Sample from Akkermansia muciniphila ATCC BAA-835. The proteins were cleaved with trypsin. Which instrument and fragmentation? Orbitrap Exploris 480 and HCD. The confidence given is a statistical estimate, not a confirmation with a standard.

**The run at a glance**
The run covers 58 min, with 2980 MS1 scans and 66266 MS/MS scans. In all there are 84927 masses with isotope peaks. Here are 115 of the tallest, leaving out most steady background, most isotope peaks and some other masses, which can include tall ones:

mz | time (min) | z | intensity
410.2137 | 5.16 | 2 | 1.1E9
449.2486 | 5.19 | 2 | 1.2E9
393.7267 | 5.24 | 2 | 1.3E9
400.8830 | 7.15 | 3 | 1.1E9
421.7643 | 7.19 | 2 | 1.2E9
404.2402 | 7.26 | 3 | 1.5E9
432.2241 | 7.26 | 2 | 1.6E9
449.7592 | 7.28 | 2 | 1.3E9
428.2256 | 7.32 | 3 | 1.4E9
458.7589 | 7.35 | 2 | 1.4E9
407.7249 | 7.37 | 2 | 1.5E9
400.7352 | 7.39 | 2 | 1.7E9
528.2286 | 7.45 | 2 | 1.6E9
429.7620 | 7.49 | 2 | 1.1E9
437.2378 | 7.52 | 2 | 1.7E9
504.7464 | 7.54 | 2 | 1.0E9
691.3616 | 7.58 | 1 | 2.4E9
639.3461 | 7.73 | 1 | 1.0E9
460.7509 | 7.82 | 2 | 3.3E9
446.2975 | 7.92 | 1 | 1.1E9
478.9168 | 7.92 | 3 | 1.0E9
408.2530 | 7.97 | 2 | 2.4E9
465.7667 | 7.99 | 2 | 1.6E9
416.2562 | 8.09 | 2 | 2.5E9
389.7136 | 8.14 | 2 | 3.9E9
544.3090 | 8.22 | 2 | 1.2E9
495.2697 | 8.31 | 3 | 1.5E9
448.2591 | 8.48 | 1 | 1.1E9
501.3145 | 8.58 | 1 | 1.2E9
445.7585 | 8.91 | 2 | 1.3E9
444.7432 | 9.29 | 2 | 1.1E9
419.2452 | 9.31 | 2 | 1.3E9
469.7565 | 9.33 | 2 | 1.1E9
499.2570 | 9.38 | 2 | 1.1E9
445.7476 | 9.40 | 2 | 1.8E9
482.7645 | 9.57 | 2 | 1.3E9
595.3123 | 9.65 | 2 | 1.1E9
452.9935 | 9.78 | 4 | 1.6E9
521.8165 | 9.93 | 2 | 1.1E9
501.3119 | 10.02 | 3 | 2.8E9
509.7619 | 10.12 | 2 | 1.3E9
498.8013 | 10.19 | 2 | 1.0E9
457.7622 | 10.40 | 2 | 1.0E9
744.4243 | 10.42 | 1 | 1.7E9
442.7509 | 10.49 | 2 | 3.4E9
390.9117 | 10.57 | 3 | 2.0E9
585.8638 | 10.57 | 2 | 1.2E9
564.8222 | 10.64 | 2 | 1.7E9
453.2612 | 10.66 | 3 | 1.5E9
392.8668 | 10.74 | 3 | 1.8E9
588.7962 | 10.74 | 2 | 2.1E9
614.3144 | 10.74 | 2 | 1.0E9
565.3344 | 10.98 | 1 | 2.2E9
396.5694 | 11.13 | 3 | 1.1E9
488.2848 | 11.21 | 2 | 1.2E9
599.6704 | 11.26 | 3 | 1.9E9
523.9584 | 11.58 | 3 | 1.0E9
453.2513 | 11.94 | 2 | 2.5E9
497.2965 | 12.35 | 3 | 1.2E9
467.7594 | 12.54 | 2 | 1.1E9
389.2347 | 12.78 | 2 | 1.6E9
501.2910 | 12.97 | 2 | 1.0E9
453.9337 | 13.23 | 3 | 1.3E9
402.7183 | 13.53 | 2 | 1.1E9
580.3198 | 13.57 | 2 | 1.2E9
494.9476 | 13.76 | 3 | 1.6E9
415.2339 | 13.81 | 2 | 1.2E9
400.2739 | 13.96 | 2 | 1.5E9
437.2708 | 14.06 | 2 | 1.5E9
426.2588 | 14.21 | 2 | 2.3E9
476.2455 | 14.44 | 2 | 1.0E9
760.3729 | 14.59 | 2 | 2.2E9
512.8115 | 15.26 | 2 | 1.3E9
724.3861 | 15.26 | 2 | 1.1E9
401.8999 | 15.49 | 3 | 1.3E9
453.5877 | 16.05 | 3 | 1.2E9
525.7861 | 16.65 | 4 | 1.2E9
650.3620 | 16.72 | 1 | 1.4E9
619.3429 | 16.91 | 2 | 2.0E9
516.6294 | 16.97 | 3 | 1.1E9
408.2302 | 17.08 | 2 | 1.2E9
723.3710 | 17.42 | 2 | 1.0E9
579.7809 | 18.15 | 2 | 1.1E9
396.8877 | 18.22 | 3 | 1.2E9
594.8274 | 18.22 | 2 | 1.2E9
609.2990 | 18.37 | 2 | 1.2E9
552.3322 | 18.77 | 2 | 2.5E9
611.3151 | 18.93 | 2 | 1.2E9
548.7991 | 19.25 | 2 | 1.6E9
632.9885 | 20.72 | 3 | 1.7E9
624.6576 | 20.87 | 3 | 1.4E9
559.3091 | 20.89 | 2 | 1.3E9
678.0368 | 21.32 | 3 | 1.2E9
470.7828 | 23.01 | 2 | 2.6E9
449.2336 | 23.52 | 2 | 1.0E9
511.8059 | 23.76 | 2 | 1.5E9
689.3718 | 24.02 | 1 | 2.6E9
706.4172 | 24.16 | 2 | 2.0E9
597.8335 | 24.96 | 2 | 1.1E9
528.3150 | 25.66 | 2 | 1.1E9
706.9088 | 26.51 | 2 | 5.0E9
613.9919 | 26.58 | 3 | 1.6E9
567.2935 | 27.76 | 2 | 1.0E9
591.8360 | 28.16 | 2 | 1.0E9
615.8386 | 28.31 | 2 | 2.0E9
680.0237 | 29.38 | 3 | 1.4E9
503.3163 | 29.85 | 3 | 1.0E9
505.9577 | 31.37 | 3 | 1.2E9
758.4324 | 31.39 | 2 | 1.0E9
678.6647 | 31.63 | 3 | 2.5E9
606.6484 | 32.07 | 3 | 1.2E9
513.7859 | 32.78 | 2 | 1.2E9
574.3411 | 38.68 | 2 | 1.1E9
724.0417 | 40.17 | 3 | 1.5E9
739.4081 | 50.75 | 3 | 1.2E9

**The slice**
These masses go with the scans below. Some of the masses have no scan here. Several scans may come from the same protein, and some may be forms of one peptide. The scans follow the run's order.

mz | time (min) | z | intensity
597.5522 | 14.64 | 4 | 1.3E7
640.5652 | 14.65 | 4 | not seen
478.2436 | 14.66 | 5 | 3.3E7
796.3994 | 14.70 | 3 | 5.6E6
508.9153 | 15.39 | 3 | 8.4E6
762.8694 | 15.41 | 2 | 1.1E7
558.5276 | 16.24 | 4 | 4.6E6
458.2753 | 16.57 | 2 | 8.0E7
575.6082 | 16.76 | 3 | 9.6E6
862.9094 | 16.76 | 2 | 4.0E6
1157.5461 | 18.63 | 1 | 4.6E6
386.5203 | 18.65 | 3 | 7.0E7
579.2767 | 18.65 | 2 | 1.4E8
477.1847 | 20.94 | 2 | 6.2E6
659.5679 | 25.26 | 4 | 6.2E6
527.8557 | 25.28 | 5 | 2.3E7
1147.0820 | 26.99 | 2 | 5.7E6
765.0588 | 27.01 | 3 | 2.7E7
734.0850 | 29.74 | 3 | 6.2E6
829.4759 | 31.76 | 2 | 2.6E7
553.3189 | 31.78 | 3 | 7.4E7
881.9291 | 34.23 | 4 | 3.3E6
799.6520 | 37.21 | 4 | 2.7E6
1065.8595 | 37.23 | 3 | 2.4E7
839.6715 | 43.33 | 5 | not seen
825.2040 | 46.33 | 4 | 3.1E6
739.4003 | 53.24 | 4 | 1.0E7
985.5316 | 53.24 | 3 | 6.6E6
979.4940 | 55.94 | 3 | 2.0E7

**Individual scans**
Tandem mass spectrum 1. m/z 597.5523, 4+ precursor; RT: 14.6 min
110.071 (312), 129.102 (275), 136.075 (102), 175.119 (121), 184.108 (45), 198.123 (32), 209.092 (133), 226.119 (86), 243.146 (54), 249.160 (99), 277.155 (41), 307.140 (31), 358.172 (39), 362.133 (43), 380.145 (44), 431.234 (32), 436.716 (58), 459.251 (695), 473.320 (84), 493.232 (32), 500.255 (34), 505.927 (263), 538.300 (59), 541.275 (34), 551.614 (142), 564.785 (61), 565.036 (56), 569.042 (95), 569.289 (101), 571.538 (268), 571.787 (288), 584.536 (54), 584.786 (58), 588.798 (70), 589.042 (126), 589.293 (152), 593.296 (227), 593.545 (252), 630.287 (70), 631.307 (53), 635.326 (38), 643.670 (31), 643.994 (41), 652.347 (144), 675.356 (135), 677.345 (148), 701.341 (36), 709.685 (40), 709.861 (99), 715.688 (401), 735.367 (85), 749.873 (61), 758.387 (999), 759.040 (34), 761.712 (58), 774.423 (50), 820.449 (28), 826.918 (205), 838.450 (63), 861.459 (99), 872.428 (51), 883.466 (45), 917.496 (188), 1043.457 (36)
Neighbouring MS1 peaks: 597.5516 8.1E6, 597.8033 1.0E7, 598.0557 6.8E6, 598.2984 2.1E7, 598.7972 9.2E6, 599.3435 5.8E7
Putative peptide: NKDTYIHPDNSRFPNDVAKR
Assignment confidence: confident
Fragment assignments: y13^2 (758.387) | y18^3 (715.688) | imm(H) (110.071) | y13^3 (505.927) | p-NH3^4 13C (593.545) | p-NH3^4 (593.296) | y14^2 (826.918) | y17^3 (677.345) | y11^2 (652.347) | y14^3 (551.614) | y1 (175.119) | imm(Y) (136.075) | y19^4 13C (569.289) | int(YI-CO) (249.160) | y12^2 (709.861) | y19^4 (569.042) | b2-NH3 (226.119) | b6 (735.367) | y4 (473.320) | y13-NH3^2 (749.873) | b7^2 (436.716) | b2 (243.146) | b7 (872.428) | y15^2 (883.466) | int(DTY) (380.145) | int(DTY-H2O) (362.133) | int(YI) (277.155) | b3 (358.172) | y12-NH3^2 (701.341) | int(DTYI) (493.232)
Likely also present: GGGYSVHYVTR (2+, m/z 598.30): y4 (538.300) | y5 (675.356) | y6 (774.423) | y7 (861.459)

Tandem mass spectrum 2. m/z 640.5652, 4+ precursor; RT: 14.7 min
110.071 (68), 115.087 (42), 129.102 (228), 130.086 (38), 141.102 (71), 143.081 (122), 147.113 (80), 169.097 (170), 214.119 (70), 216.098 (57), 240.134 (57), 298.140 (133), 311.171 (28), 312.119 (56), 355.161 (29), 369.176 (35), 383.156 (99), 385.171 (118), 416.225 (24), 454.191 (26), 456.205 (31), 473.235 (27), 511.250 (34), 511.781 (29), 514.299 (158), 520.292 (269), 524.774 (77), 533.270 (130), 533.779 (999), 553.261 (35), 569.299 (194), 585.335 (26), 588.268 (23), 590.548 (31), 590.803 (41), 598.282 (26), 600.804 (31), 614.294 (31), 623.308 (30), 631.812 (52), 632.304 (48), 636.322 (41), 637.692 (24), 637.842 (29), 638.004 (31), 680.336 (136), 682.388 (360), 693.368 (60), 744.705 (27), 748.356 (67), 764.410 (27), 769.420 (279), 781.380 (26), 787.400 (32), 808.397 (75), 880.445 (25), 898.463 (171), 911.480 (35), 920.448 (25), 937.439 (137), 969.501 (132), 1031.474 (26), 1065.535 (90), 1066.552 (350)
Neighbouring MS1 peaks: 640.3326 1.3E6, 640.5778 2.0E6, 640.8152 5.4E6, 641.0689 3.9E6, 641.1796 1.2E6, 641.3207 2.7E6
Putative peptide: AEKNKDTYIHPDNSRFPNDVAK
Assignment confidence: fairly confident
Fragment assignments: y1-H2O (129.102) | y12^2 (680.336) | y1 (147.113) | imm(H) (110.071) | b19^3 (748.356) | y11^2 (631.812) | p-NH3^4 (636.322) | y20^4 13C (590.803) | y1-NH3 (130.086) | b7 (787.400) | b10^2 (600.804) | y20^4 (590.548) | y11-NH3^2 (623.308) | b3-H2O (311.171) | b20^3 (781.380)

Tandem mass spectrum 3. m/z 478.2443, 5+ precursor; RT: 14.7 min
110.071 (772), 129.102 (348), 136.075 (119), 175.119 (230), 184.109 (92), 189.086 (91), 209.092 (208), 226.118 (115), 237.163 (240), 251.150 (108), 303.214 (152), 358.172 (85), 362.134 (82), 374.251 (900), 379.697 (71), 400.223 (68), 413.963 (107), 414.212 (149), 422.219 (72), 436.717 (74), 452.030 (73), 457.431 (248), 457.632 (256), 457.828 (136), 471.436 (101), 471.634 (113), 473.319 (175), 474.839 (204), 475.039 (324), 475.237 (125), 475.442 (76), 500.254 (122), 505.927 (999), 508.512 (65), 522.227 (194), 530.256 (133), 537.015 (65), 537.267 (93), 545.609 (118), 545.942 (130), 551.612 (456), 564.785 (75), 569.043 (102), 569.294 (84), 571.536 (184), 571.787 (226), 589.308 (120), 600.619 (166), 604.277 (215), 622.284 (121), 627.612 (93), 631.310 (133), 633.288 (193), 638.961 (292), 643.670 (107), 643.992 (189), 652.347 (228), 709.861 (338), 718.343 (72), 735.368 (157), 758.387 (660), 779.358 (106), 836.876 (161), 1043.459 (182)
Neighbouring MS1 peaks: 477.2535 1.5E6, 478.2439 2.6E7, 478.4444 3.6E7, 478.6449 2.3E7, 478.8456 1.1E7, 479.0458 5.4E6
Same neutral mass as scan 1, at another charge and at about the same time. The peaks in common include scan 1's b7^2, y1, y4, y11^2, y12^2, y13^2, y13^3 and y14^3.
Putative peptide: NKDTYIHPDNSRFPNDVAKR
Assignment confidence: confident
Fragment assignments: y13^3 (505.927) | y3 (374.251) | imm(H) (110.071) | y13^2 (758.387) | y14^3 (551.612) | y12^2 (709.861) | p-NH3^5 13C (475.039) | b16^3 (638.961) | y4^2 (237.163) | y1 (175.119) | y11^2 (652.347) | b5-H2O (604.277) | p-NH3^5 (474.839) | y4 (473.319) | b15^3 (600.619) | b6 (735.368) | y2 (303.214) | int(YIH) (414.212) | b13^3 (530.256) | p-NH3^5 13C2 (475.237) | b5 (622.284) | y15^3 (589.308) | imm(Y) (136.075) | b2-NH3 (226.118) | int(IH) (251.150) | b3 (358.172) | p-NH3^5 13C3 (475.442) | b7^2 (436.717) | b6-NH3 (718.343) | y7^2 (400.223)

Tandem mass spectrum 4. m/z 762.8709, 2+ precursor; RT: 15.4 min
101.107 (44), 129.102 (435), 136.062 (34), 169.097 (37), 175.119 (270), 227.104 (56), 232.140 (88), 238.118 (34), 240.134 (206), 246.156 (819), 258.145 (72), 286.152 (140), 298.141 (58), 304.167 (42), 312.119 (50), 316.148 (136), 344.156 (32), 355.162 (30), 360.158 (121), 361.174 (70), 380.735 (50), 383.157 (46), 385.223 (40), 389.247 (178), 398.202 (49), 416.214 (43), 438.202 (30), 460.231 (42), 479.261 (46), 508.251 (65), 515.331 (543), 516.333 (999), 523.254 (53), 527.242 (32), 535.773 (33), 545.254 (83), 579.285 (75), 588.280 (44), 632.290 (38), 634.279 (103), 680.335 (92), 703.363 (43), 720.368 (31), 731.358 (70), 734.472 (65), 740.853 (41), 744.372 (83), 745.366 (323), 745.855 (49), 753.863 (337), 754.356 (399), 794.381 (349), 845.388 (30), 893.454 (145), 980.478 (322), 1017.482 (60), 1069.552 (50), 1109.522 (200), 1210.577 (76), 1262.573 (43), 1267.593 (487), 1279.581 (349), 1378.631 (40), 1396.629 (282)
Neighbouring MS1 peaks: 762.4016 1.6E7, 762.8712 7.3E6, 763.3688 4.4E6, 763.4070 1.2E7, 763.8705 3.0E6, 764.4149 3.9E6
Putative peptide: KEGTESVNTAFDAR
Assignment confidence: confident
Fragment assignments: y2 (246.156) | y12 (1267.593) | p-NH3^2 (754.356) | y7 (794.381) | b12 (1279.581) | p-H2O^2 (753.863) | y9 (980.478) | y13 (1396.629) | y1 (175.119) | b2-H2O (240.134) | y10 (1109.522) | y8 (893.454) | int(ESV) (316.148) | y6 (680.335) | b5 (545.254) | y11 (1210.577) | y5 (579.285) | b2 (258.145) | b7 (731.358) | y4 (508.251) | b10 (1017.482) | b3-NH3 (298.141) | b4-H2O (398.202) | a1 (101.107) | b4 (416.214) | a7 (703.363) | y13-H2O (1378.631) | b6 (632.290) | y3-NH3 (344.156) | b5-H2O (527.242) | b8 (845.388)

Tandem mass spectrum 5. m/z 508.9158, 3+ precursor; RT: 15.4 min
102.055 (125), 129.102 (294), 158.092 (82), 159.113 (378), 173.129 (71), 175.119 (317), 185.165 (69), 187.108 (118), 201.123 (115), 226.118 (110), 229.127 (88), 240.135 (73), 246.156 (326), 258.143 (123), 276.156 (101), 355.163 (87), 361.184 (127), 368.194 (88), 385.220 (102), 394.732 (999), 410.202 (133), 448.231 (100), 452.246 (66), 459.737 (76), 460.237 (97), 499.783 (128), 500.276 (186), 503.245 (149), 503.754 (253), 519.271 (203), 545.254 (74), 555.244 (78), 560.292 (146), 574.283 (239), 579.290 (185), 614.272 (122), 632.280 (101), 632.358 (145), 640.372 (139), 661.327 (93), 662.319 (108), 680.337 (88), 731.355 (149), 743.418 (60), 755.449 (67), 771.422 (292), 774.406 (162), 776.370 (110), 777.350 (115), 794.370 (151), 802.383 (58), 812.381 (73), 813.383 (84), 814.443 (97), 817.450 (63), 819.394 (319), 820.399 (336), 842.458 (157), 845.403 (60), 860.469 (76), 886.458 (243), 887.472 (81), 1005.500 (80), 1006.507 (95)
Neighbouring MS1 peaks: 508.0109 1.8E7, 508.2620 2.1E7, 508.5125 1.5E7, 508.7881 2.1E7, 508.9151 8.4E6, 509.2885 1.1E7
The same neutral mass as scan 4, at another charge and at about the same time. The peaks in common include scan 4's b6, b7, b8, y1, y2, y5, y6 and y7.
Putative peptide: KEGTESVNTAFDAR
Assignment confidence: confident
Fragment assignments: y2 (246.156) | y1 (175.119) | y5 (579.290) | y7 (794.370) | b7 (731.355) | p-NH3^3 (503.245) | y3 (361.184) | imm(E) (102.055) | b2 (258.143) | b6-H2O (614.272) | y7-NH3 (777.350) | y7-H2O (776.370) | y6-H2O (662.319) | b6 (632.280) | y2-NH3 (229.127) | y6 (680.337) | y1-NH3 (158.092) | b5 (545.254) | b2-H2O (240.135) | b8 (845.403)
Likely also present: IDRLAAMAR (2+, m/z 508.79): b3 (385.220) | y4 (448.231) | y5 (519.271) | y6 (632.358) | b7 (771.422) | b8 (842.458)

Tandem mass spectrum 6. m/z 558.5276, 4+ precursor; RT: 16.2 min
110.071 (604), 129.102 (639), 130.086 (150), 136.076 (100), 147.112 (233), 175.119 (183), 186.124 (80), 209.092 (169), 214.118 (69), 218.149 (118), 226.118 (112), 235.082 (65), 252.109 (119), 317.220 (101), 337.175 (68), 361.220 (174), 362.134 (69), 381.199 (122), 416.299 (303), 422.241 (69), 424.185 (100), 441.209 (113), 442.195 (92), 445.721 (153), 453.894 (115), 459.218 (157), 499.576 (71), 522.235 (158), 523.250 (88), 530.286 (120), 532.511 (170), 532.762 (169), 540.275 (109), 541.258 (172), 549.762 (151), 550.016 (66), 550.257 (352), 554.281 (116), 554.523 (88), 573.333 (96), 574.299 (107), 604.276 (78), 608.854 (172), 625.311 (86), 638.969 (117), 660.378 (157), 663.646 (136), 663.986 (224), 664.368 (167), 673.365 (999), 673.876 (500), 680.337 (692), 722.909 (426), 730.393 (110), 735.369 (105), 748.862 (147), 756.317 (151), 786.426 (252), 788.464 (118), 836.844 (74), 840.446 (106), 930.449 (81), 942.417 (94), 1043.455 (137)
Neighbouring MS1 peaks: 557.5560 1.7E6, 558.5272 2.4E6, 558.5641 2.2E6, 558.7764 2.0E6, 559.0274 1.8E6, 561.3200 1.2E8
Compared with scan 1, the neutral mass is about 156.10 Da lighter. Recurring here: scan 1's b6. Shifted by that mass, divided by the ion's charge: that scan's y4 to 317.220 (y3 here), y11^2 to 574.299 (y10^2 here), y13^2 to 680.337 (y12^2 here), y13^3 to 453.894 (y12^3 here), y14^2 to 748.862 (y13^2 here).
Putative peptide: NKDTYIHPDNSRFPNDVAK
Assignment confidence: confident
Fragment assignments: y12^2 (680.337) | y1-H2O (129.102) | imm(H) (110.071) | y1 (147.112) | y17^3 13C (663.986) | b4 (459.218) | y1-NH3 (130.086) | y13^2 (748.862) | y17^3 (663.646) | y2 (218.149) | b16^3 (638.969) | y12^3 (453.894) | b4-H2O (441.209) | b2-NH3 (226.118) | y10^2 (574.299) | b6 (735.369) | y3 (317.220) | imm(Y) (136.076) | b4-NH3 (442.195) | y16^3 (625.311) | b5-H2O (604.276) | y13^3 (499.576)

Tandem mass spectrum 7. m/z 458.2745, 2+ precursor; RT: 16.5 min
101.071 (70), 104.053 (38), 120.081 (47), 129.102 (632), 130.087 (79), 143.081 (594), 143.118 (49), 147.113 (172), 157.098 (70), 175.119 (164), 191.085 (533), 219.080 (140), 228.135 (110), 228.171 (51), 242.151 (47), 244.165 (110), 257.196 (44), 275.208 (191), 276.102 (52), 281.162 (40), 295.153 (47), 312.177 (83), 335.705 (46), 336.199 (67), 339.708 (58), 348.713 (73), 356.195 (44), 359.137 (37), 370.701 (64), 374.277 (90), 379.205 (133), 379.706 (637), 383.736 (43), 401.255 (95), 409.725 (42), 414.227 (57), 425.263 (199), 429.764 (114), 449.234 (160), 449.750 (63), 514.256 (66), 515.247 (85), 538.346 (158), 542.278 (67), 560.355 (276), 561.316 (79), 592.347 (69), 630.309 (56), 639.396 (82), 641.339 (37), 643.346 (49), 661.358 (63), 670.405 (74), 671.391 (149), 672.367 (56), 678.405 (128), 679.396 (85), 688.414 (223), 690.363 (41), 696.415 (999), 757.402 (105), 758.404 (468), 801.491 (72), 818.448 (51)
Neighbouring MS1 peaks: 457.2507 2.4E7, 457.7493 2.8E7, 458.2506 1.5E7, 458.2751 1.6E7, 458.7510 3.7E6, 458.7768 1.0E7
Putative peptide: GGLQWVKK
Assignment confidence: confident
Fragment assignments: y1-H2O (129.102) | y4 (560.355) | y5 (688.414) | y2 (275.208) | y1 (147.113) | y5-NH3 (671.391) | y7^2 (429.764) | b3 (228.135) | y6^2 (401.255) | y3 (374.277) | y1-NH3 (130.087) | y6 (801.491) | imm(Q) (101.071) | b5 (542.278) | y5-NH3^2 (336.199) | y2-H2O (257.196) | b4 (356.195) | b6 (641.339)
Likely also present: SMGTLLHR (2+, m/z 457.75): y1 (175.119) | b2 (219.080) | b3 (276.102) | y2 (312.177) | y3 (425.263) | y4 (538.346) | y5 (639.396) | y6 (696.415)

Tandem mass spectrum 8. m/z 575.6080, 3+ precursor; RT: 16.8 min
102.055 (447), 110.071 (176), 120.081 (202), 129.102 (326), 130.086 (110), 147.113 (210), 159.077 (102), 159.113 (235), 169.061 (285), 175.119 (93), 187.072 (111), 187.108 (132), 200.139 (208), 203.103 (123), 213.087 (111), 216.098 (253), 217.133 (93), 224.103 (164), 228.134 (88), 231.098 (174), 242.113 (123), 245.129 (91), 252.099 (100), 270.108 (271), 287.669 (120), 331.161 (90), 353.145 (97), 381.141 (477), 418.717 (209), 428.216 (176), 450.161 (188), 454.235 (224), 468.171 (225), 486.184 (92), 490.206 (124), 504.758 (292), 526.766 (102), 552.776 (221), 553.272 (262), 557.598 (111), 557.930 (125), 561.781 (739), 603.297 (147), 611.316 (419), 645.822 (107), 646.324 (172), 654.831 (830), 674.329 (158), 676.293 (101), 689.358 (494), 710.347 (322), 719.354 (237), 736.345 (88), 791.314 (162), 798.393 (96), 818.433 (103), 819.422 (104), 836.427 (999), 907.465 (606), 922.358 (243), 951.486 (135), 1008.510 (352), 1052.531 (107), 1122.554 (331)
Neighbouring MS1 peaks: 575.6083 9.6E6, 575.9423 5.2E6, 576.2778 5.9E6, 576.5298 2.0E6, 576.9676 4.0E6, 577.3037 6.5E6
Putative peptide: EGTESVNTAFDARAEK
Assignment confidence: confident
Fragment assignments: y7 (836.427) | y12^2 (654.831) | y10^2 (561.781) | y8 (907.465) | y6 (689.358) | a1 (102.055) | y11^2 (611.316) | y9 (1008.510) | y10 (1122.554) | y1-H2O (129.102) | y13-H2O^2 (710.347) | y9^2 (504.758) | b2-H2O (169.061) | b3-H2O (270.108) | y10-NH3^2 (553.272) | int(NT) (216.098) | y13^2 (719.354) | int(SV-CO) (159.113) | y8^2 (454.235) | y10-H2O^2 (552.776) | y1 (147.113) | y7^2 (418.717) | imm(F) (120.081) | int(TE) (231.098) | y12-NH3^2 (646.324) | int(SV) (187.108) | int(TE-CO) (203.103) | y5^2 (287.669) | b2 (187.072) | int(TE-H2O) (213.087) | y1-NH3 (130.086) | y12-H2O^2 (645.822) | a2 (159.077) | y15^2 (798.393) | b5-H2O (486.184)

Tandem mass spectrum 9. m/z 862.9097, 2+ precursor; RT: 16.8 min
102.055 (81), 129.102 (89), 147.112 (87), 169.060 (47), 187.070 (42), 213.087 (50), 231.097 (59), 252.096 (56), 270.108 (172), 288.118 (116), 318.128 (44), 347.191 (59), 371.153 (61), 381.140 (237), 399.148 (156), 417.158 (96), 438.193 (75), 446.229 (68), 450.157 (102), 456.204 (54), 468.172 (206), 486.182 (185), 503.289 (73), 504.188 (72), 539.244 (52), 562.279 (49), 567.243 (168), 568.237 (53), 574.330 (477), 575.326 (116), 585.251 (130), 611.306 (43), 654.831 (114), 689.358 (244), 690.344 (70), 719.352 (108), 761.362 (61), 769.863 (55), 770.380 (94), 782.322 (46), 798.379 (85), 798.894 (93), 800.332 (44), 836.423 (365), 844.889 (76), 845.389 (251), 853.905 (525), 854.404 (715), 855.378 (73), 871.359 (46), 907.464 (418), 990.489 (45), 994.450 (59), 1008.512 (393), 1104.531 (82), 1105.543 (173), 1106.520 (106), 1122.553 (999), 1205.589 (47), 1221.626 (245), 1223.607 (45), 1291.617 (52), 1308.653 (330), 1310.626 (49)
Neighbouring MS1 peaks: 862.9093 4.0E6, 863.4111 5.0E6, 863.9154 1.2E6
Same neutral mass as scan 8, at another charge and at about the same time. The peaks in common include scan 8's y7, y8, y9, y10, y11^2, y12^2, y13^2 and y15^2.
Putative peptide: EGTESVNTAFDARAEK
Assignment confidence: confident
Fragment assignments: y10 (1122.553) | p-NH3^2 (854.404) | p-H2O^2 (853.905) | y5 (574.330) | y8 (907.464) | y9 (1008.512) | y7 (836.423) | y12 (1308.653) | y11 (1221.626) | y6 (689.358) | b5-H2O (486.182) | y10-NH3 (1105.543) | b3-H2O (270.108) | b4-H2O (399.148) | b6-H2O (585.251) | b3 (288.118) | y12^2 (654.831) | y13^2 (719.352) | b4 (417.158) | y1-H2O (129.102) | y1 (147.112) | y15^2 (798.379) | y10-H2O (1104.531) | a1 (102.055) | y4 (503.289) | b5 (504.188) | y14-NH3^2 (761.362) | y3 (347.191) | int(TE) (231.097) | y14^2 (769.863) | y12-NH3 (1291.617) | int(TE-H2O) (213.087) | b2-H2O (169.060) | y9-H2O (990.489) | b8-H2O (800.332) | int(TES) (318.128) | y11^2 (611.306) | b2 (187.070)

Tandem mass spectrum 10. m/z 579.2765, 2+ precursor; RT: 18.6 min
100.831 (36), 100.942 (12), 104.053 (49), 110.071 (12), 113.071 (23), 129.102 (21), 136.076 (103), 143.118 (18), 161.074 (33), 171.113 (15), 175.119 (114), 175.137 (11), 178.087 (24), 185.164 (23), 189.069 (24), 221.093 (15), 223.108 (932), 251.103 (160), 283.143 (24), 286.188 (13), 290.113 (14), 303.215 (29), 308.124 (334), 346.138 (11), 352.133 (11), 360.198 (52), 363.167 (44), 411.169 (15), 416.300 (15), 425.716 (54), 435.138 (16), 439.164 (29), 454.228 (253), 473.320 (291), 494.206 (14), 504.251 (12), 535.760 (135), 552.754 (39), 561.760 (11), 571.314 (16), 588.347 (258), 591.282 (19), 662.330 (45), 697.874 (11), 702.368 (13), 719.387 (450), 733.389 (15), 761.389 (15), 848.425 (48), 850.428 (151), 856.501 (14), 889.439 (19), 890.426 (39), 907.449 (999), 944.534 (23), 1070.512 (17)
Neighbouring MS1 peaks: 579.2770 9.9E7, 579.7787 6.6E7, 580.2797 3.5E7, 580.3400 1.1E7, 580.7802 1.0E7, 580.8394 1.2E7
Putative peptide: SYGMMDGIKR
Assignment confidence: confident
Fragment assignments: y8 (907.449) | a2 (223.108) | y6 (719.387) | b3 (308.124) | y4 (473.320) | y5 (588.347) | y8^2 (454.228) | b2 (251.103) | y7 (850.428) | y9^2 (535.760) | y1 (175.119) | imm(Y) (136.076) | y7^2 (425.716) | y6^2 (360.198) | imm(M) (104.053) | y8-NH3 (890.426) | int(GM-CO) (161.074) | b4 (439.164) | y2 (303.215) | int(GM) (189.069) | y8-H2O (889.439) | int(GI-CO) (143.118) | y9 (1070.512) | int(GMMD) (435.138) | a4 (411.169) | y3 (416.300) | int(YG) (221.093) | int(GI) (171.113) | b3-H2O (290.113) | y2-NH3 (286.188) | int(YGM) (352.133)
Likely also present: YFSVASGGGTGR (2+, m/z 579.78): y6 (504.251) | y7 (591.282) | y9 (761.389) | y10 (848.425)

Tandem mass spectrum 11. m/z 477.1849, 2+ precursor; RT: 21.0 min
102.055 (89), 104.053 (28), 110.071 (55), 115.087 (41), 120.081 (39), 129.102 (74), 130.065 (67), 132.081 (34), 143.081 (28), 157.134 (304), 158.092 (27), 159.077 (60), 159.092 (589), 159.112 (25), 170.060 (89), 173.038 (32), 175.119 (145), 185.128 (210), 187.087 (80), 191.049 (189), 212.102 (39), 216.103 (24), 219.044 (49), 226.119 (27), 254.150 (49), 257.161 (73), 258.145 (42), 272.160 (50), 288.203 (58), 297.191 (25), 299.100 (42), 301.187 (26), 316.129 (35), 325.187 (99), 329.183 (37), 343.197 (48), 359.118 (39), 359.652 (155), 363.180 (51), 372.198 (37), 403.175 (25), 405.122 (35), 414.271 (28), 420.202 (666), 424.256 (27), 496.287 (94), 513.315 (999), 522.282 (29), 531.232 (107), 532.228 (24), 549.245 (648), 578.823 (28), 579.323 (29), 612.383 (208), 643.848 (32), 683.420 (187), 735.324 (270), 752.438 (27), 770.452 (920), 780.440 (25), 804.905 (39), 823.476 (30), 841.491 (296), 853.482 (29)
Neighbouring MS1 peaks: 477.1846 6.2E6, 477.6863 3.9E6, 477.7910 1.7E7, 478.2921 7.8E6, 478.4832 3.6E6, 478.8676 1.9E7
Putative peptide: DCWEGGMR
Assignment confidence: confident
Fragment assignments: y4 (420.202) | y5 (549.245) | imm(W) (159.092) | y6 (735.324) | a2 (191.049) | y6-NH3^2 (359.652) | y1 (175.119) | y5-H2O (531.232) | imm(E) (102.055) | y3 (363.180) | b2 (219.044) | b3 (405.122) | imm(M) (104.053) | y1-NH3 (158.092) | y4-NH3 (403.175)
Likely also present: LASAVPQLR (2+, m/z 477.79): b2 (185.128) | b3 (272.160) | y2 (288.203) | b4 (343.197) | y4 (513.315) | y5 (612.383) | y6 (683.420) | y7 (770.452) | y8 (841.491)

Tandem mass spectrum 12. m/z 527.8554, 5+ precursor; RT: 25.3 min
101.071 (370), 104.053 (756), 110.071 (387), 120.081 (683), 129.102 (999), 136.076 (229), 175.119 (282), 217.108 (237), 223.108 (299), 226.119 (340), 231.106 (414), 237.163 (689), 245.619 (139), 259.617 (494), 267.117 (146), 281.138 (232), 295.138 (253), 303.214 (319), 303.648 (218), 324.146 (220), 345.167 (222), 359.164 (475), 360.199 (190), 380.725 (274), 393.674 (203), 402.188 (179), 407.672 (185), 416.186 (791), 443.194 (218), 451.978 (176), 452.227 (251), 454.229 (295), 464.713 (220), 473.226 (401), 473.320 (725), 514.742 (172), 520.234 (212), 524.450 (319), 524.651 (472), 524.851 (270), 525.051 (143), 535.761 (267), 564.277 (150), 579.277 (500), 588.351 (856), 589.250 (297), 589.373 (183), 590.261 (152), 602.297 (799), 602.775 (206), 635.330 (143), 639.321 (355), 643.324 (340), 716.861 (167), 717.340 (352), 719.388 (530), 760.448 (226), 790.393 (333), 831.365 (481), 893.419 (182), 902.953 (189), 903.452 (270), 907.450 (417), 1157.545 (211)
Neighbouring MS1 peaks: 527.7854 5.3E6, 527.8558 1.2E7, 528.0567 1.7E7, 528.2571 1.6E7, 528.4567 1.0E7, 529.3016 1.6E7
Relative to scan 10, this peptide measures about 1477.70 Da heavier. Shared peaks include that scan's y2, y4, y5, y6, y6^2, y8, y8^2 and y9^2.
Putative peptide: HWHGAQNPQFFKSYGMMDGIKR
Assignment confidence: confident
Fragment assignments: y5 (588.351) | y15^3 (602.297) | b7^2 (416.186) | imm(M) (104.053) | y4 (473.320) | y4^2 (237.163) | imm(F) (120.081) | y6 (719.388) | y10^2 (579.277) | b4^2 (259.617) | b7 (831.365) | b6^2 (359.164) | p-NH3^5 13C (524.651) | y8 (907.450) | b3^2 (231.106) | imm(H) (110.071) | imm(Q) (101.071) | int(PQ) (226.119) | y11^2 (643.324) | y13^2 (790.393) | p-NH3^5 (524.450) | y2 (303.214) | y8^2 (454.229) | y1 (175.119) | y15^2 13C (903.452) | p-NH3^5 13C2 (524.851) | y9^2 (535.761) | b5^2 (295.138) | imm(Y) (136.076) | b8^2 (464.713) | b2 (324.146) | b3-H2O (443.194) | b9-NH3^2 (520.234) | y10 (1157.545) | y6^2 (360.199) | y15^2 (902.953) | b7-NH3^2 (407.672) | b15^2 (893.419) | y12^2 (716.861) | p-NH3^5 13C3 (525.051)

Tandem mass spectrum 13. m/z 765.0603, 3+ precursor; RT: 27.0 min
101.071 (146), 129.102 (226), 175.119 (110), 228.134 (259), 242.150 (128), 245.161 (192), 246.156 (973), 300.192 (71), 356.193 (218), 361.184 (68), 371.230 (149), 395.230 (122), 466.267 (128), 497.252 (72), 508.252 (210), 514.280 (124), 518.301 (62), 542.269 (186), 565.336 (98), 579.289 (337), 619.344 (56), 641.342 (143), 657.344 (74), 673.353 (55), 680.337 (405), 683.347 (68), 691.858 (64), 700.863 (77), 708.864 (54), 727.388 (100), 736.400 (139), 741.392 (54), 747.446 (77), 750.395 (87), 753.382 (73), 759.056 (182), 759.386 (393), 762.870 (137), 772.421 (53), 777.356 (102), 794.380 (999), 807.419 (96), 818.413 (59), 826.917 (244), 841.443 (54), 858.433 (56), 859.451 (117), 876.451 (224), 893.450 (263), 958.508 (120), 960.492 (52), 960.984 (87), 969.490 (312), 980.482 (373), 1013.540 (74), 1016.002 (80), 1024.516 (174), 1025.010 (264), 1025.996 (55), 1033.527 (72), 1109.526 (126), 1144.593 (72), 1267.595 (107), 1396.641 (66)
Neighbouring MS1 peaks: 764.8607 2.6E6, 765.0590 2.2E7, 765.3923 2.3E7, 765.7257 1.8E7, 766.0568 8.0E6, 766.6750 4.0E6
Against scan 4, the neutral mass is about 768.43 Da heavier. Recurring here: scan 4's y5, y6, y7, y8, y9, y10, y12 and y13.
Putative peptide: GGLQWVKKEGTESVNTAFDAR
Assignment confidence: confident
Fragment assignments: y7 (794.380) | y2 (246.156) | y6 (680.337) | p-NH3^3 (759.386) | y9 (980.482) | y5 (579.289) | y17^2 (969.490) | y18-NH3^2 (1025.010) | y8 (893.450) | b3 (228.134) | y15^2 (826.917) | y16^2 (876.451) | b4 (356.193) | y4 (508.252) | b5 (542.269) | p-H2O^3 (759.056) | b19^2 (1024.516) | imm(Q) (101.071) | b6 (641.342) | y14^2 (762.870) | int(LQ) (242.150) | y10 (1109.526) | a5 (514.280) | y1 (175.119) | y12 (1267.595) | y7-NH3 (777.356) | b15^2 (807.419) | b14^2 (750.395) | y17-NH3^2 (960.984) | b19-NH3^2 (1016.002) | b13^2 (700.863) | b12^2 (657.344) | y18^2 (1033.527) | y3 (361.184) | y13 (1396.641) | b13-H2O^2 (691.858) | b14-H2O^2 (741.392) | y17-H2O^2 (960.492)

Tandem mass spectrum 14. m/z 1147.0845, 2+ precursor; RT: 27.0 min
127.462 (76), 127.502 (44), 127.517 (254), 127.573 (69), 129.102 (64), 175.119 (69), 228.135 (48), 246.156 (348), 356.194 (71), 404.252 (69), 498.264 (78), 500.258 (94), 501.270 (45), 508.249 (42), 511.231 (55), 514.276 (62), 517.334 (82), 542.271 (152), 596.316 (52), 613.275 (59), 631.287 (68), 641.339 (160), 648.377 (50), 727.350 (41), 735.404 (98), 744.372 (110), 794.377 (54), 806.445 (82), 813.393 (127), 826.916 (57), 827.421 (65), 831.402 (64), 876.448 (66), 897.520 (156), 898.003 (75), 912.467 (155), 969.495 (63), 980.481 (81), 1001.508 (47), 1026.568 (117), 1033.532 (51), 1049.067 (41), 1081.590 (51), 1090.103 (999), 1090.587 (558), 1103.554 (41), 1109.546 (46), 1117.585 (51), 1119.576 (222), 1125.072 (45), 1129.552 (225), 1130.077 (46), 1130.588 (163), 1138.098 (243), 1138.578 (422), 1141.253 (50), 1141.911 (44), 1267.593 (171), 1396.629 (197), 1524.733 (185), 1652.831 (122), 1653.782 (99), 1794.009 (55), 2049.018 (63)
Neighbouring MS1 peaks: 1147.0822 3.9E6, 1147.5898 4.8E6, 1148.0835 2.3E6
The same neutral mass as scan 13, in a different charge state and at about the same time. Shared peaks include that scan's y7, y9, y12, y13, y15^2, y16^2, y17^2 and y18^2.
Putative peptide: GGLQWVKKEGTESVNTAFDAR
Assignment confidence: confident
Fragment assignments: p-NH3^2 (1138.578) | y2 (246.156) | p-H2O^2 (1138.098) | y13 (1396.629) | y14 (1524.733) | y12 (1267.593) | b6 (641.339) | b8 (897.520) | b5 (542.271) | y15 (1652.831) | b9 (1026.568) | y9 (980.481) | b4 (356.194) | y1 (175.119) | y16^2 (876.448) | y15^2 13C (827.421) | y18-NH3 (2049.018) | y17^2 (969.495) | a5 (514.276) | y15^2 (826.916) | y7 (794.377) | y18^2 (1033.532) | b3 (228.135) | y20-H2O^2 (1109.546) | y4 (508.249)

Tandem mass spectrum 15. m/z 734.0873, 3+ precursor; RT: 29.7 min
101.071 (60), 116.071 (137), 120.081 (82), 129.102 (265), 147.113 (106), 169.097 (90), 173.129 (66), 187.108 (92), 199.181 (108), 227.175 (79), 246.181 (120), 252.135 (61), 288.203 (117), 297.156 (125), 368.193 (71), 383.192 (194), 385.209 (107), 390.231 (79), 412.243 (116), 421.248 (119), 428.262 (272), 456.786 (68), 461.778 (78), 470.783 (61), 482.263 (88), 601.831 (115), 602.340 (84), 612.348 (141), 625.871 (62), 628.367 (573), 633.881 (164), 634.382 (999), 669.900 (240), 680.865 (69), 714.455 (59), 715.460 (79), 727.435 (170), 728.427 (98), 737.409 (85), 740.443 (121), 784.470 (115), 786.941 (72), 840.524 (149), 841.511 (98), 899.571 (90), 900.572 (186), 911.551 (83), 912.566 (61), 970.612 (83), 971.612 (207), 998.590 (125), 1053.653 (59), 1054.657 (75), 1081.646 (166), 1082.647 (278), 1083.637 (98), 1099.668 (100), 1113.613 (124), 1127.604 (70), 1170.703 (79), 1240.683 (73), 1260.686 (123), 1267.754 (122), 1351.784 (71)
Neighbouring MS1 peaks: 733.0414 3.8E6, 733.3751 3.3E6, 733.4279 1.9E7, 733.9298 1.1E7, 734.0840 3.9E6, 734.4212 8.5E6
Putative peptide: RASLPSKTVFDSALVPAVDVK
Assignment confidence: confident
Fragment assignments: y6 (628.367) | b4 (428.262) | y1-H2O (129.102) | int(PAVD) (383.192) | y7 (727.435) | y8 (840.524) | b6 (612.348) | y10 (998.590) | y11 (1113.613) | y12 (1260.686) | b7 (740.443) | y2 (246.181) | b8^2 (421.248) | b8-H2O^2 (412.243) | b11^2 (601.831) | int(SLPS) (385.209) | y1 (147.113) | int(PAVDV) (482.263) | b14^2 (737.409) | y9 (911.551) | imm(F) (120.081) | b9-H2O^2 (461.778) | b15^2 (786.941) | b13^2 (680.865) | b9^2 (470.783)
Likely also present: GAAPAQAGKLLAELR (2+, m/z 733.43): y2 (288.203) | b4 (297.156) | b5 (368.193) | y6 (714.455) | y8 (899.571)

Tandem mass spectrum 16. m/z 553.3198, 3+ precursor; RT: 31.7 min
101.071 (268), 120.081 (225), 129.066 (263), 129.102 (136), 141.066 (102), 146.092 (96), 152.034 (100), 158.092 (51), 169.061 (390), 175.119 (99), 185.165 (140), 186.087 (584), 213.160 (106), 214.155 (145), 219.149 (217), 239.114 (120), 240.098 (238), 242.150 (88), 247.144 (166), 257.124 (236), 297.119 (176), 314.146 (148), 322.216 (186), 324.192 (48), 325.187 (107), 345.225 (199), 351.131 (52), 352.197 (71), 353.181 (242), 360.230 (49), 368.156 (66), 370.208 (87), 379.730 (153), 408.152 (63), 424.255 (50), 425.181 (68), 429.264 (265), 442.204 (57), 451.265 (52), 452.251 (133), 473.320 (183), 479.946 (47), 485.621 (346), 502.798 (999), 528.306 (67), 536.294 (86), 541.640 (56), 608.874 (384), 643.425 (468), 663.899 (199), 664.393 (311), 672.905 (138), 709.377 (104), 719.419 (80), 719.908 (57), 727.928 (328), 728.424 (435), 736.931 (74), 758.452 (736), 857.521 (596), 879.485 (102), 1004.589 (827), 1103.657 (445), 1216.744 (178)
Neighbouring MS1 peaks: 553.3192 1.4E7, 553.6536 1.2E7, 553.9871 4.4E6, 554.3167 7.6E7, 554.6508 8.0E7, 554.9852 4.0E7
Putative peptide: GQQQIVFVDGLKGLR
Assignment confidence: confident
Fragment assignments: y9^2 (502.798) | y9 (1004.589) | y7 (758.452) | y8 (857.521) | b2 (186.087) | y6 (643.425) | y10 (1103.657) | y13-NH3^2 (728.424) | b2-NH3 (169.061) | y11^2 (608.874) | y13-H2O^2 (727.928) | y12-NH3^2 (664.393) | imm(Q) (101.071) | y8^2 (429.264) | int(QQ) (257.124) | imm(F) (120.081) | int(VF-CO) (219.149) | y12-H2O^2 (663.899) | y3 (345.225) | y6^2 (322.216) | y4 (473.320) | y11 (1216.744) | b3-NH3 (297.119) | int(VF) (247.144) | y7^2 (379.730) | b3 (314.146) | int(QI-CO) (214.155) | int(IV-CO) (185.165) | y12^2 (672.905) | int(IV) (213.160) | y1 (175.119) | int(QI) (242.150) | int(QQI) (370.208) | y13^2 (736.931) | b4-NH3 (425.181) | b4 (442.204) | a2 (158.092) | int(IVF) (360.230)

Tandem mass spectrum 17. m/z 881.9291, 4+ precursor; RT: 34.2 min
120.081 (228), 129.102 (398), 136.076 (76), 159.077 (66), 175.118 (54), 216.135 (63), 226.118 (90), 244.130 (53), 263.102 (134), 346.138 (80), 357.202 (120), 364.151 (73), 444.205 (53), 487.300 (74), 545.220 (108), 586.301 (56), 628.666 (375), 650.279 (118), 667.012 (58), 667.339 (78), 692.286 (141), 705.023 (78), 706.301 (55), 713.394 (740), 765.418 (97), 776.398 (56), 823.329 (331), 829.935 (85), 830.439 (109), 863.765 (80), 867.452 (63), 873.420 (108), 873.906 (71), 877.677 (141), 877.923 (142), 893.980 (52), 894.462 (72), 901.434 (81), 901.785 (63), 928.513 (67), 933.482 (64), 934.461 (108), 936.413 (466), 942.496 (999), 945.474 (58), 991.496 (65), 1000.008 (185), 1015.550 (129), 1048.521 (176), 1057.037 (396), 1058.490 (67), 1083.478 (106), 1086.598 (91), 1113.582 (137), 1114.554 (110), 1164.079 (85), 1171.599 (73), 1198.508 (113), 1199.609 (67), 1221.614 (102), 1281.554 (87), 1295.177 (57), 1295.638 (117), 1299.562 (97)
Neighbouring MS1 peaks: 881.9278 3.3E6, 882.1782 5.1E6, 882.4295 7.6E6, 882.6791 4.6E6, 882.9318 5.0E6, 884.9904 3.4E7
Putative peptide: DADKDFMIFDTLNDPQESKDLASSKPELQAR
Assignment confidence: confident
Fragment assignments: y17^2 (942.496) | y6 (713.394) | b8 (936.413) | y19^2 (1057.037) | y17^3 (628.666) | b7 (823.329) | imm(F) (120.081) | y18^2 (1000.008) | y19-NH3^2 (1048.521) | p-NH3^4 13C (877.923) | p-NH3^4 (877.677) | b6 (692.286) | y20^2 (1113.582) | int(DF) (263.102) | y9 (1015.550) | y6^2 (357.202) | b11^2 (650.279) | b10 (1198.508) | y15^2 13C (830.439) | b5 (545.220) | b9 (1083.478) | y22^2 (1221.614) | y14^2 (765.418) | b11 (1299.562) | y10 (1086.598) | int(PQ) (226.118) | b11-H2O (1281.554) | y21^2 (1164.079) | y15^2 (829.935) | int(FDT-H2O) (346.138) | y23^3 (863.765) | y19^3 (705.023) | y4 (487.300) | int(FDT) (364.151) | y8 (928.513) | a2 (159.077) | y18-NH3^2 (991.496) | y17-H2O^2 (933.482) | int(SK) (216.135) | y18^3 (667.012) | y21^3 (776.398) | y1 (175.118) | int(DTLN) (444.205) | int(DK) (244.130) | y16^2 (893.980)

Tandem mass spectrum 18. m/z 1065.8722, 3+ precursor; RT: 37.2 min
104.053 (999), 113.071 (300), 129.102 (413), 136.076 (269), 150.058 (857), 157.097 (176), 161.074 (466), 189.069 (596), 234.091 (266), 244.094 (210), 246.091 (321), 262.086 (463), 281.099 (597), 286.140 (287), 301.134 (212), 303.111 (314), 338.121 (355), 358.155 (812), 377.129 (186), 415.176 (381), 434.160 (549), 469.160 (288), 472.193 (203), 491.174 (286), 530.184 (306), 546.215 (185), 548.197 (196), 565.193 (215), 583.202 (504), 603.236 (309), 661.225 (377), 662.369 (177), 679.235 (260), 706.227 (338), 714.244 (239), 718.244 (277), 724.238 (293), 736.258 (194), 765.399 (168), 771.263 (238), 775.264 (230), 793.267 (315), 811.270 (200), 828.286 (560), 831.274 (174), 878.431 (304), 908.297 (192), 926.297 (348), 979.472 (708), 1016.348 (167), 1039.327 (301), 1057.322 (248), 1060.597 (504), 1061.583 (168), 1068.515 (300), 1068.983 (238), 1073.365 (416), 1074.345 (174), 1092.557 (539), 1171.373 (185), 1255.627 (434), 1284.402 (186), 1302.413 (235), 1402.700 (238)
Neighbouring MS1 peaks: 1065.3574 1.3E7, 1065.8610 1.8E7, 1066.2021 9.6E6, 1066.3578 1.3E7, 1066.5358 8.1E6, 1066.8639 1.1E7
Putative peptide: GVELTGYVKIPEDGAYTFYLTTDENKGSK
Assignment confidence: fairly confident
Fragment assignments: y9 (979.472) | y10 (1092.557) | b10 (1060.597) | y11 (1255.627) | a2 (129.102) | y8 (878.431) | b3 (286.140) | imm(Y) (136.076) | y12 (1402.700) | b2 (157.097) | b15^2 (765.399)

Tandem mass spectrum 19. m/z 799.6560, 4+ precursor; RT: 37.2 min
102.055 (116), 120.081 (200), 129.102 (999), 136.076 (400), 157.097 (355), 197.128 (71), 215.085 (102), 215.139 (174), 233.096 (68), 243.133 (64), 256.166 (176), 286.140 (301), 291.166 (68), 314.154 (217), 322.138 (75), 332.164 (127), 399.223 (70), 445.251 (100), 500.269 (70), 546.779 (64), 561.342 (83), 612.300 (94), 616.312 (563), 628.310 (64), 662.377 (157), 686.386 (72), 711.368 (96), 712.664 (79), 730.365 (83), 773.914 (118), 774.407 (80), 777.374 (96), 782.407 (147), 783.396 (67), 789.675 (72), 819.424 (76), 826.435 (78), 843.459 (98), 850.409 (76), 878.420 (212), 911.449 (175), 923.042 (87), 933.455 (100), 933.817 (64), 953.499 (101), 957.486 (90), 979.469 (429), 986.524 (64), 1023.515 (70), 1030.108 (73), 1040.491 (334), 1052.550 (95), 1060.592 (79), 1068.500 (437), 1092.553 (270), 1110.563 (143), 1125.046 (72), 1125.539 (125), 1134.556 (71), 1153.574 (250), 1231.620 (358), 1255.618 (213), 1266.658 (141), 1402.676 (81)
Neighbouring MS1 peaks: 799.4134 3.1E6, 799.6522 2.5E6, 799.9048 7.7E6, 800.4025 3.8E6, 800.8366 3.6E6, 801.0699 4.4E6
Same neutral mass as scan 18, at another charge and at about the same time. Shared peaks include scan 18's b2, b3, y8, y9, y10, y11 and y12.
Putative peptide: GVELTGYVKIPEDGAYTFYLTTDENKGSK
Assignment confidence: fairly confident
Fragment assignments: a2 (129.102) | y19^2 (1068.500) | y9 (979.469) | imm(Y) (136.076) | b2 (157.097) | b3 (286.140) | y10 (1092.553) | y11 (1255.618) | y8 (878.420) | imm(F) (120.081) | int(LT) (215.139) | imm(E) (102.055) | y7 (777.374) | y12 (1402.676) | y19^3 (712.664) | b8 (819.424) | int(TGY) (322.138) | int(LT-H2O) (197.128) | b5 (500.269) | b4 (399.223) | y3 (291.166) | int(EL) (243.133) | y11^2 (628.310) | y10^2 (546.779)
Likely also present: MTVLLEEAVNSYTK (2+, m/z 799.42): b2 (233.096) | b3 (332.164) | b4 (445.251) | y5 (612.300) | y6 (711.368) | y7 (782.407) | y8 (911.449) | b9 (986.524) | y9 (1040.491) | y10 (1153.574) | y11 (1266.658)

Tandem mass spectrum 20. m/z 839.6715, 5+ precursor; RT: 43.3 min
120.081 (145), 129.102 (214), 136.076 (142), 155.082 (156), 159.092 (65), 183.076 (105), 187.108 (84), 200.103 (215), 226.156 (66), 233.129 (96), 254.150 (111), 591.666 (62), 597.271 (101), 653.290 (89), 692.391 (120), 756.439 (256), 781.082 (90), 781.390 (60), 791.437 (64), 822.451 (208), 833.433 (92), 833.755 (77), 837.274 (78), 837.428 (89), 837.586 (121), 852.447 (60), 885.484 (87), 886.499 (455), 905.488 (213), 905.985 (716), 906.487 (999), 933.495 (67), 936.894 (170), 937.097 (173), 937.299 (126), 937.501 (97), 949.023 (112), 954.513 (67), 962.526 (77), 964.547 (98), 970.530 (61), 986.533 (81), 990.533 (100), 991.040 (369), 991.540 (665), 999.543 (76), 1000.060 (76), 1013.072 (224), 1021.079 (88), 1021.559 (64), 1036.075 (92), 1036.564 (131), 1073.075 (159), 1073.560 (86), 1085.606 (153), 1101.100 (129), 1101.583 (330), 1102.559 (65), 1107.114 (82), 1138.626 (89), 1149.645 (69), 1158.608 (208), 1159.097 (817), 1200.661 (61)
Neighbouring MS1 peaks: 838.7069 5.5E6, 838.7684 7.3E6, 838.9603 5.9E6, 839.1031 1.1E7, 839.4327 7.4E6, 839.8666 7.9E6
Putative peptide: TGKPFFLYLAFPAPHGNLVVPGVPYPSGGGLKGGLQWVKK
Assignment confidence: fairly confident
Fragment assignments: y17^2 (886.499) | y15^2 (756.439) | y20^2 (1013.072) | y1-H2O (129.102) | b20^2 (1085.606) | imm(F) (120.081) | imm(Y) (136.076) | y19^2 (964.547) | b19^2 (1036.075) | b10 (1138.626) | b18^2 (986.533) | b8 (954.513) | imm(W) (159.092) | b7 (791.437) | y29^3 (970.530)

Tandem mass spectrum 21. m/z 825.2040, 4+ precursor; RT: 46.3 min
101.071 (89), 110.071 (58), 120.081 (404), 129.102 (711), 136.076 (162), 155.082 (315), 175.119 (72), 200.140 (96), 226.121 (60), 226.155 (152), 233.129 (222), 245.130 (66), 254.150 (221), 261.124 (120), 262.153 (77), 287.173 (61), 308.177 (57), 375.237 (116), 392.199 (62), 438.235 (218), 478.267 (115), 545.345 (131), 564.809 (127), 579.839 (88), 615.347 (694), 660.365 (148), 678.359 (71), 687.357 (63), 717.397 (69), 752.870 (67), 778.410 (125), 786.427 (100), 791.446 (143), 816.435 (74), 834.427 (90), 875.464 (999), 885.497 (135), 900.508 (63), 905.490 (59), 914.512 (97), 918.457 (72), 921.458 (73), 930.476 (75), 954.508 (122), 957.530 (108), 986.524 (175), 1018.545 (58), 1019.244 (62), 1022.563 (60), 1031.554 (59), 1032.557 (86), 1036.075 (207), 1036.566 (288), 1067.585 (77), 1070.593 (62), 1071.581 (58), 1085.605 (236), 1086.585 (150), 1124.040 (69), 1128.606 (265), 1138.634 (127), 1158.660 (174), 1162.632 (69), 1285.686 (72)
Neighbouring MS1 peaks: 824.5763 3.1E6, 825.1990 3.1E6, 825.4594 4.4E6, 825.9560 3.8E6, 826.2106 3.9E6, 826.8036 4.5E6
Relative to scan 20, this peptide measures about 896.53 Da lighter. Recurring here: scan 20's b7, b8, b10, b18^2, b19^2 and b20^2. Shifted by that mass, divided by the ion's charge: that scan's y15^2 to 308.177 (y7^2 here), y17^2 to 438.235 (y9^2 here), y20^2 to 564.809 (y12^2 here).
Putative peptide: TGKPFFLYLAFPAPHGNLVVPGVPYPSGGGLK
Assignment confidence: fairly confident
Fragment assignments: y9 (875.464) | y1-H2O (129.102) | y7 (615.347) | imm(F) (120.081) | int(PG) (155.082) | y12 (1128.606) | b20^2 (1085.605) | int(PY-CO) (233.129) | int(VPG) (254.150) | y9^2 (438.235) | b19^2 (1036.075) | b18^2 (986.524) | imm(Y) (136.076) | int(KP) (226.155) | b7 (791.446) | y12^2 (564.809) | b10 (1138.634) | y8 (778.410) | b8 (954.508) | int(PY) (261.124) | b9 (1067.585) | b11 (1285.686) | b6 (678.359) | b22^2 (1162.632) | int(PF) (245.130) | int(PFF) (392.199) | b3 (287.173) | y11 (1031.554) | imm(H) (110.071) | y22-H2O^2 (1071.581) | y7^2 (308.177)

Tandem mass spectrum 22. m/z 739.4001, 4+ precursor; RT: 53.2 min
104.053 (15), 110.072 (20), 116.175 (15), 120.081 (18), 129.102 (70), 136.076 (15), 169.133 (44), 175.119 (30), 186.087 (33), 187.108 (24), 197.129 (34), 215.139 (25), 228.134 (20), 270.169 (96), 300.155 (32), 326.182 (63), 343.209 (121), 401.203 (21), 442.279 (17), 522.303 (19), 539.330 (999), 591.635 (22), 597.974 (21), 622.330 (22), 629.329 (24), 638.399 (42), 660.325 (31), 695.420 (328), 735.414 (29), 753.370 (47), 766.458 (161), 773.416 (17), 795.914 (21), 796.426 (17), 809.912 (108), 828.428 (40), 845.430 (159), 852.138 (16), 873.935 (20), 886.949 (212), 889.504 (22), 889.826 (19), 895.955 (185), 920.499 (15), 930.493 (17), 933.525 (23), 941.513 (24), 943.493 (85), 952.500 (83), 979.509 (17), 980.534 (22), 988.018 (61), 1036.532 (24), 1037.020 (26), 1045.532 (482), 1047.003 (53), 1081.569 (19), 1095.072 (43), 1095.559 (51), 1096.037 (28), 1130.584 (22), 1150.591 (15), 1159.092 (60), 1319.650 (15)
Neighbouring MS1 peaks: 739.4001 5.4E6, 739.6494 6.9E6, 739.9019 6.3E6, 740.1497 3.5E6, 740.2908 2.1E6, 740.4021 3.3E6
Putative peptide: GQVSLHLGQFHDWLATLADVAGVPVPAR
Assignment confidence: confident
Fragment assignments: y5 (539.330) | b19^2 (1045.532) | y7 (695.420) | b16-H2O^2 (886.949) | b16^2 (895.955) | y8 (766.458) | b15^2 (845.430) | y3 (343.209) | b14^2 (809.912) | y5^2 (270.169) | b17-H2O^2 (943.493) | b17^2 (952.500) | y3-NH3 (326.182) | b18^2 (988.018) | b22^2 (1159.092) | b13^2 (753.370) | int(VP-CO) (169.133) | b20^2 (1095.072) | y6 (638.399) | int(VP) (197.129) | b2 (186.087) | int(LAD) (300.155) | b12^2 (660.325) | y1 (175.119) | b7 (735.414) | b19-NH3^2 (1037.020) | int(TL) (215.139) | b19-H2O^2 (1036.532) | int(VS) (187.108) | b21^2 (1130.584) | b6 (622.330) | int(TLAD) (401.203) | int(QV) (228.134) | imm(H) (110.072) | y5-NH3 (522.303) | imm(F) (120.081) | b18-NH3^2 (979.509) | y4 (442.279) | b22-NH3^2 (1150.591) | b12 (1319.650) | b9 (920.499)

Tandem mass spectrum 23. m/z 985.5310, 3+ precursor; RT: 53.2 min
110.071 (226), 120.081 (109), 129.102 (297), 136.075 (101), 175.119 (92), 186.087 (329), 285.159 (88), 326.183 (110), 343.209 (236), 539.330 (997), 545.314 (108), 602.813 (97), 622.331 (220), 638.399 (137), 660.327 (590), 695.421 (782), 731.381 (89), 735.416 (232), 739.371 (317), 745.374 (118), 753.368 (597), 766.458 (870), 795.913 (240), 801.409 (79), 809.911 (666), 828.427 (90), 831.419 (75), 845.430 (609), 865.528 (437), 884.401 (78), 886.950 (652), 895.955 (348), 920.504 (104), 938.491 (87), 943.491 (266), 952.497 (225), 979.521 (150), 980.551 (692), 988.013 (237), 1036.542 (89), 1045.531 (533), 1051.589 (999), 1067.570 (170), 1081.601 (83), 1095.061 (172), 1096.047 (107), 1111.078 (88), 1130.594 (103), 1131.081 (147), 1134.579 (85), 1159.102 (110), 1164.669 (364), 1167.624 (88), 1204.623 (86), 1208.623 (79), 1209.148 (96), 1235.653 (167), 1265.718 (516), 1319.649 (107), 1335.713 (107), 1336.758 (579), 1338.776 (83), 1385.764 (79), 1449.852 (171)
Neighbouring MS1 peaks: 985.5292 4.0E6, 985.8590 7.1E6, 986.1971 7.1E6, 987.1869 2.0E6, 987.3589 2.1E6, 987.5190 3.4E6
The same neutral mass as scan 22, in a different charge state and at about the same time. Shared peaks include scan 22's b19^2, b20^2, y1, y3, y5, y6, y7 and y8.
Putative peptide: GQVSLHLGQFHDWLATLADVAGVPVPAR
Assignment confidence: confident
Fragment assignments: y11 (1051.589) | y5 (539.330) | y8 (766.458) | y7 (695.421) | y10 (980.551) | b14^2 (809.911) | b16-H2O^2 (886.950) | b15^2 (845.430) | b13^2 (753.368) | b12^2 (660.327) | y14 (1336.758) | b19^2 (1045.531) | y13 (1265.718) | y9 (865.528) | y12 (1164.669) | b16^2 (895.955) | b2 (186.087) | b17-H2O^2 (943.491) | b18^2 (988.013) | y3 (343.209) | b7 (735.416) | imm(H) (110.071) | b17^2 (952.497) | b6 (622.331) | b20^2 (1095.061) | y15 (1449.852) | b10 (1067.570) | y23^2 (1235.653) | p-H2O^3 (979.521) | y6 (638.399) | y3-NH3 (326.183) | imm(F) (120.081) | y25^2 (1335.713) | b12 (1319.649) | b9 (920.504) | b11^2 (602.813) | y1 (175.119) | b3 (285.159) | b11 (1204.623) | b23^2 (1208.623)

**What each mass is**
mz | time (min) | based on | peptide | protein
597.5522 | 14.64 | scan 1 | NKDTYIHPDNSRFPNDVAKR | Sulfatase (B2UNH7)
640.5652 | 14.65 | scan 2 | AEKNKDTYIHPDNSRFPNDVAK | Sulfatase (B2UNH7)
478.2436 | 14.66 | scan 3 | NKDTYIHPDNSRFPNDVAKR | Sulfatase (B2UNH7)
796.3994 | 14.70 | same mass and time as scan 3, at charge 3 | NKDTYIHPDNSRFPNDVAKR | Sulfatase (B2UNH7)
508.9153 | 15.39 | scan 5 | KEGTESVNTAFDAR | Sulfatase (B2UNH7)
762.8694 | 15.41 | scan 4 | KEGTESVNTAFDAR | Sulfatase (B2UNH7)
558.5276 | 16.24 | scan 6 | NKDTYIHPDNSRFPNDVAK | Sulfatase (B2UNH7)
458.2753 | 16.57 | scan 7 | GGLQWVKK | Sulfatase (B2UNH7)
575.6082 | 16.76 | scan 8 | EGTESVNTAFDARAEK | Sulfatase (B2UNH7)
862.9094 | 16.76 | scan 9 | EGTESVNTAFDARAEK | Sulfatase (B2UNH7)
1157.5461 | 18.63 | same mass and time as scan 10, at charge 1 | SYGMMDGIKR | Sulfatase (B2UNH7)
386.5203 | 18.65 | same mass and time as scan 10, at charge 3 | SYGMMDGIKR | Sulfatase (B2UNH7)
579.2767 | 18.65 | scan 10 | SYGMMDGIKR | Sulfatase (B2UNH7)
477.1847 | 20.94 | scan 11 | DCWEGGMR | Sulfatase (B2UNH7)
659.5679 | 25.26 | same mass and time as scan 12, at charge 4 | HWHGAQNPQFFKSYGMMDGIKR | Sulfatase (B2UNH7)
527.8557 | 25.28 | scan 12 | HWHGAQNPQFFKSYGMMDGIKR | Sulfatase (B2UNH7)
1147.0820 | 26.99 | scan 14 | GGLQWVKKEGTESVNTAFDAR | Sulfatase (B2UNH7)
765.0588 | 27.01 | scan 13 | GGLQWVKKEGTESVNTAFDAR | Sulfatase (B2UNH7)
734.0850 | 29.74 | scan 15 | RASLPSKTVFDSALVPAVDVK | Sulfatase (B2UNH7)
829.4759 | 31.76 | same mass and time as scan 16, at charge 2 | GQQQIVFVDGLKGLR | Sulfatase (B2UNH7)
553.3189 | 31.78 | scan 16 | GQQQIVFVDGLKGLR | Sulfatase (B2UNH7)
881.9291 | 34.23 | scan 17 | DADKDFMIFDTLNDPQESKDLASSKPELQAR | Sulfatase (B2UNH7)
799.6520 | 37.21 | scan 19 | GVELTGYVKIPEDGAYTFYLTTDENKGSK | Sulfatase (B2UNH7)
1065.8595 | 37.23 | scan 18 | GVELTGYVKIPEDGAYTFYLTTDENKGSK | Sulfatase (B2UNH7)
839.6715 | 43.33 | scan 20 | TGKPFFLYLAFPAPHGNLVVPGVPYPSGGGLKGGLQWVKK | Sulfatase (B2UNH7)
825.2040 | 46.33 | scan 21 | TGKPFFLYLAFPAPHGNLVVPGVPYPSGGGLK | Sulfatase (B2UNH7)
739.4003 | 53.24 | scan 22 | GQVSLHLGQFHDWLATLADVAGVPVPAR | Sulfatase (B2UNH7)
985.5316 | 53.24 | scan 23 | GQVSLHLGQFHDWLATLADVAGVPVPAR | Sulfatase (B2UNH7)
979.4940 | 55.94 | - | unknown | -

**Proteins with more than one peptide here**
- Scans 1, 2, 3, 4, 5, 6, 7, 8, 9, 10, 11, 12, 13, 14, 15, 16, 17, 18, 19, 20, 21, 22 and 23: 17 peptides of Sulfatase (Amuc_0451, B2UNH7). These scans cover residues 239-314, 362-391, 405-432, 480-494, 499-529, 539-559 and 608-636 of its 719 residues.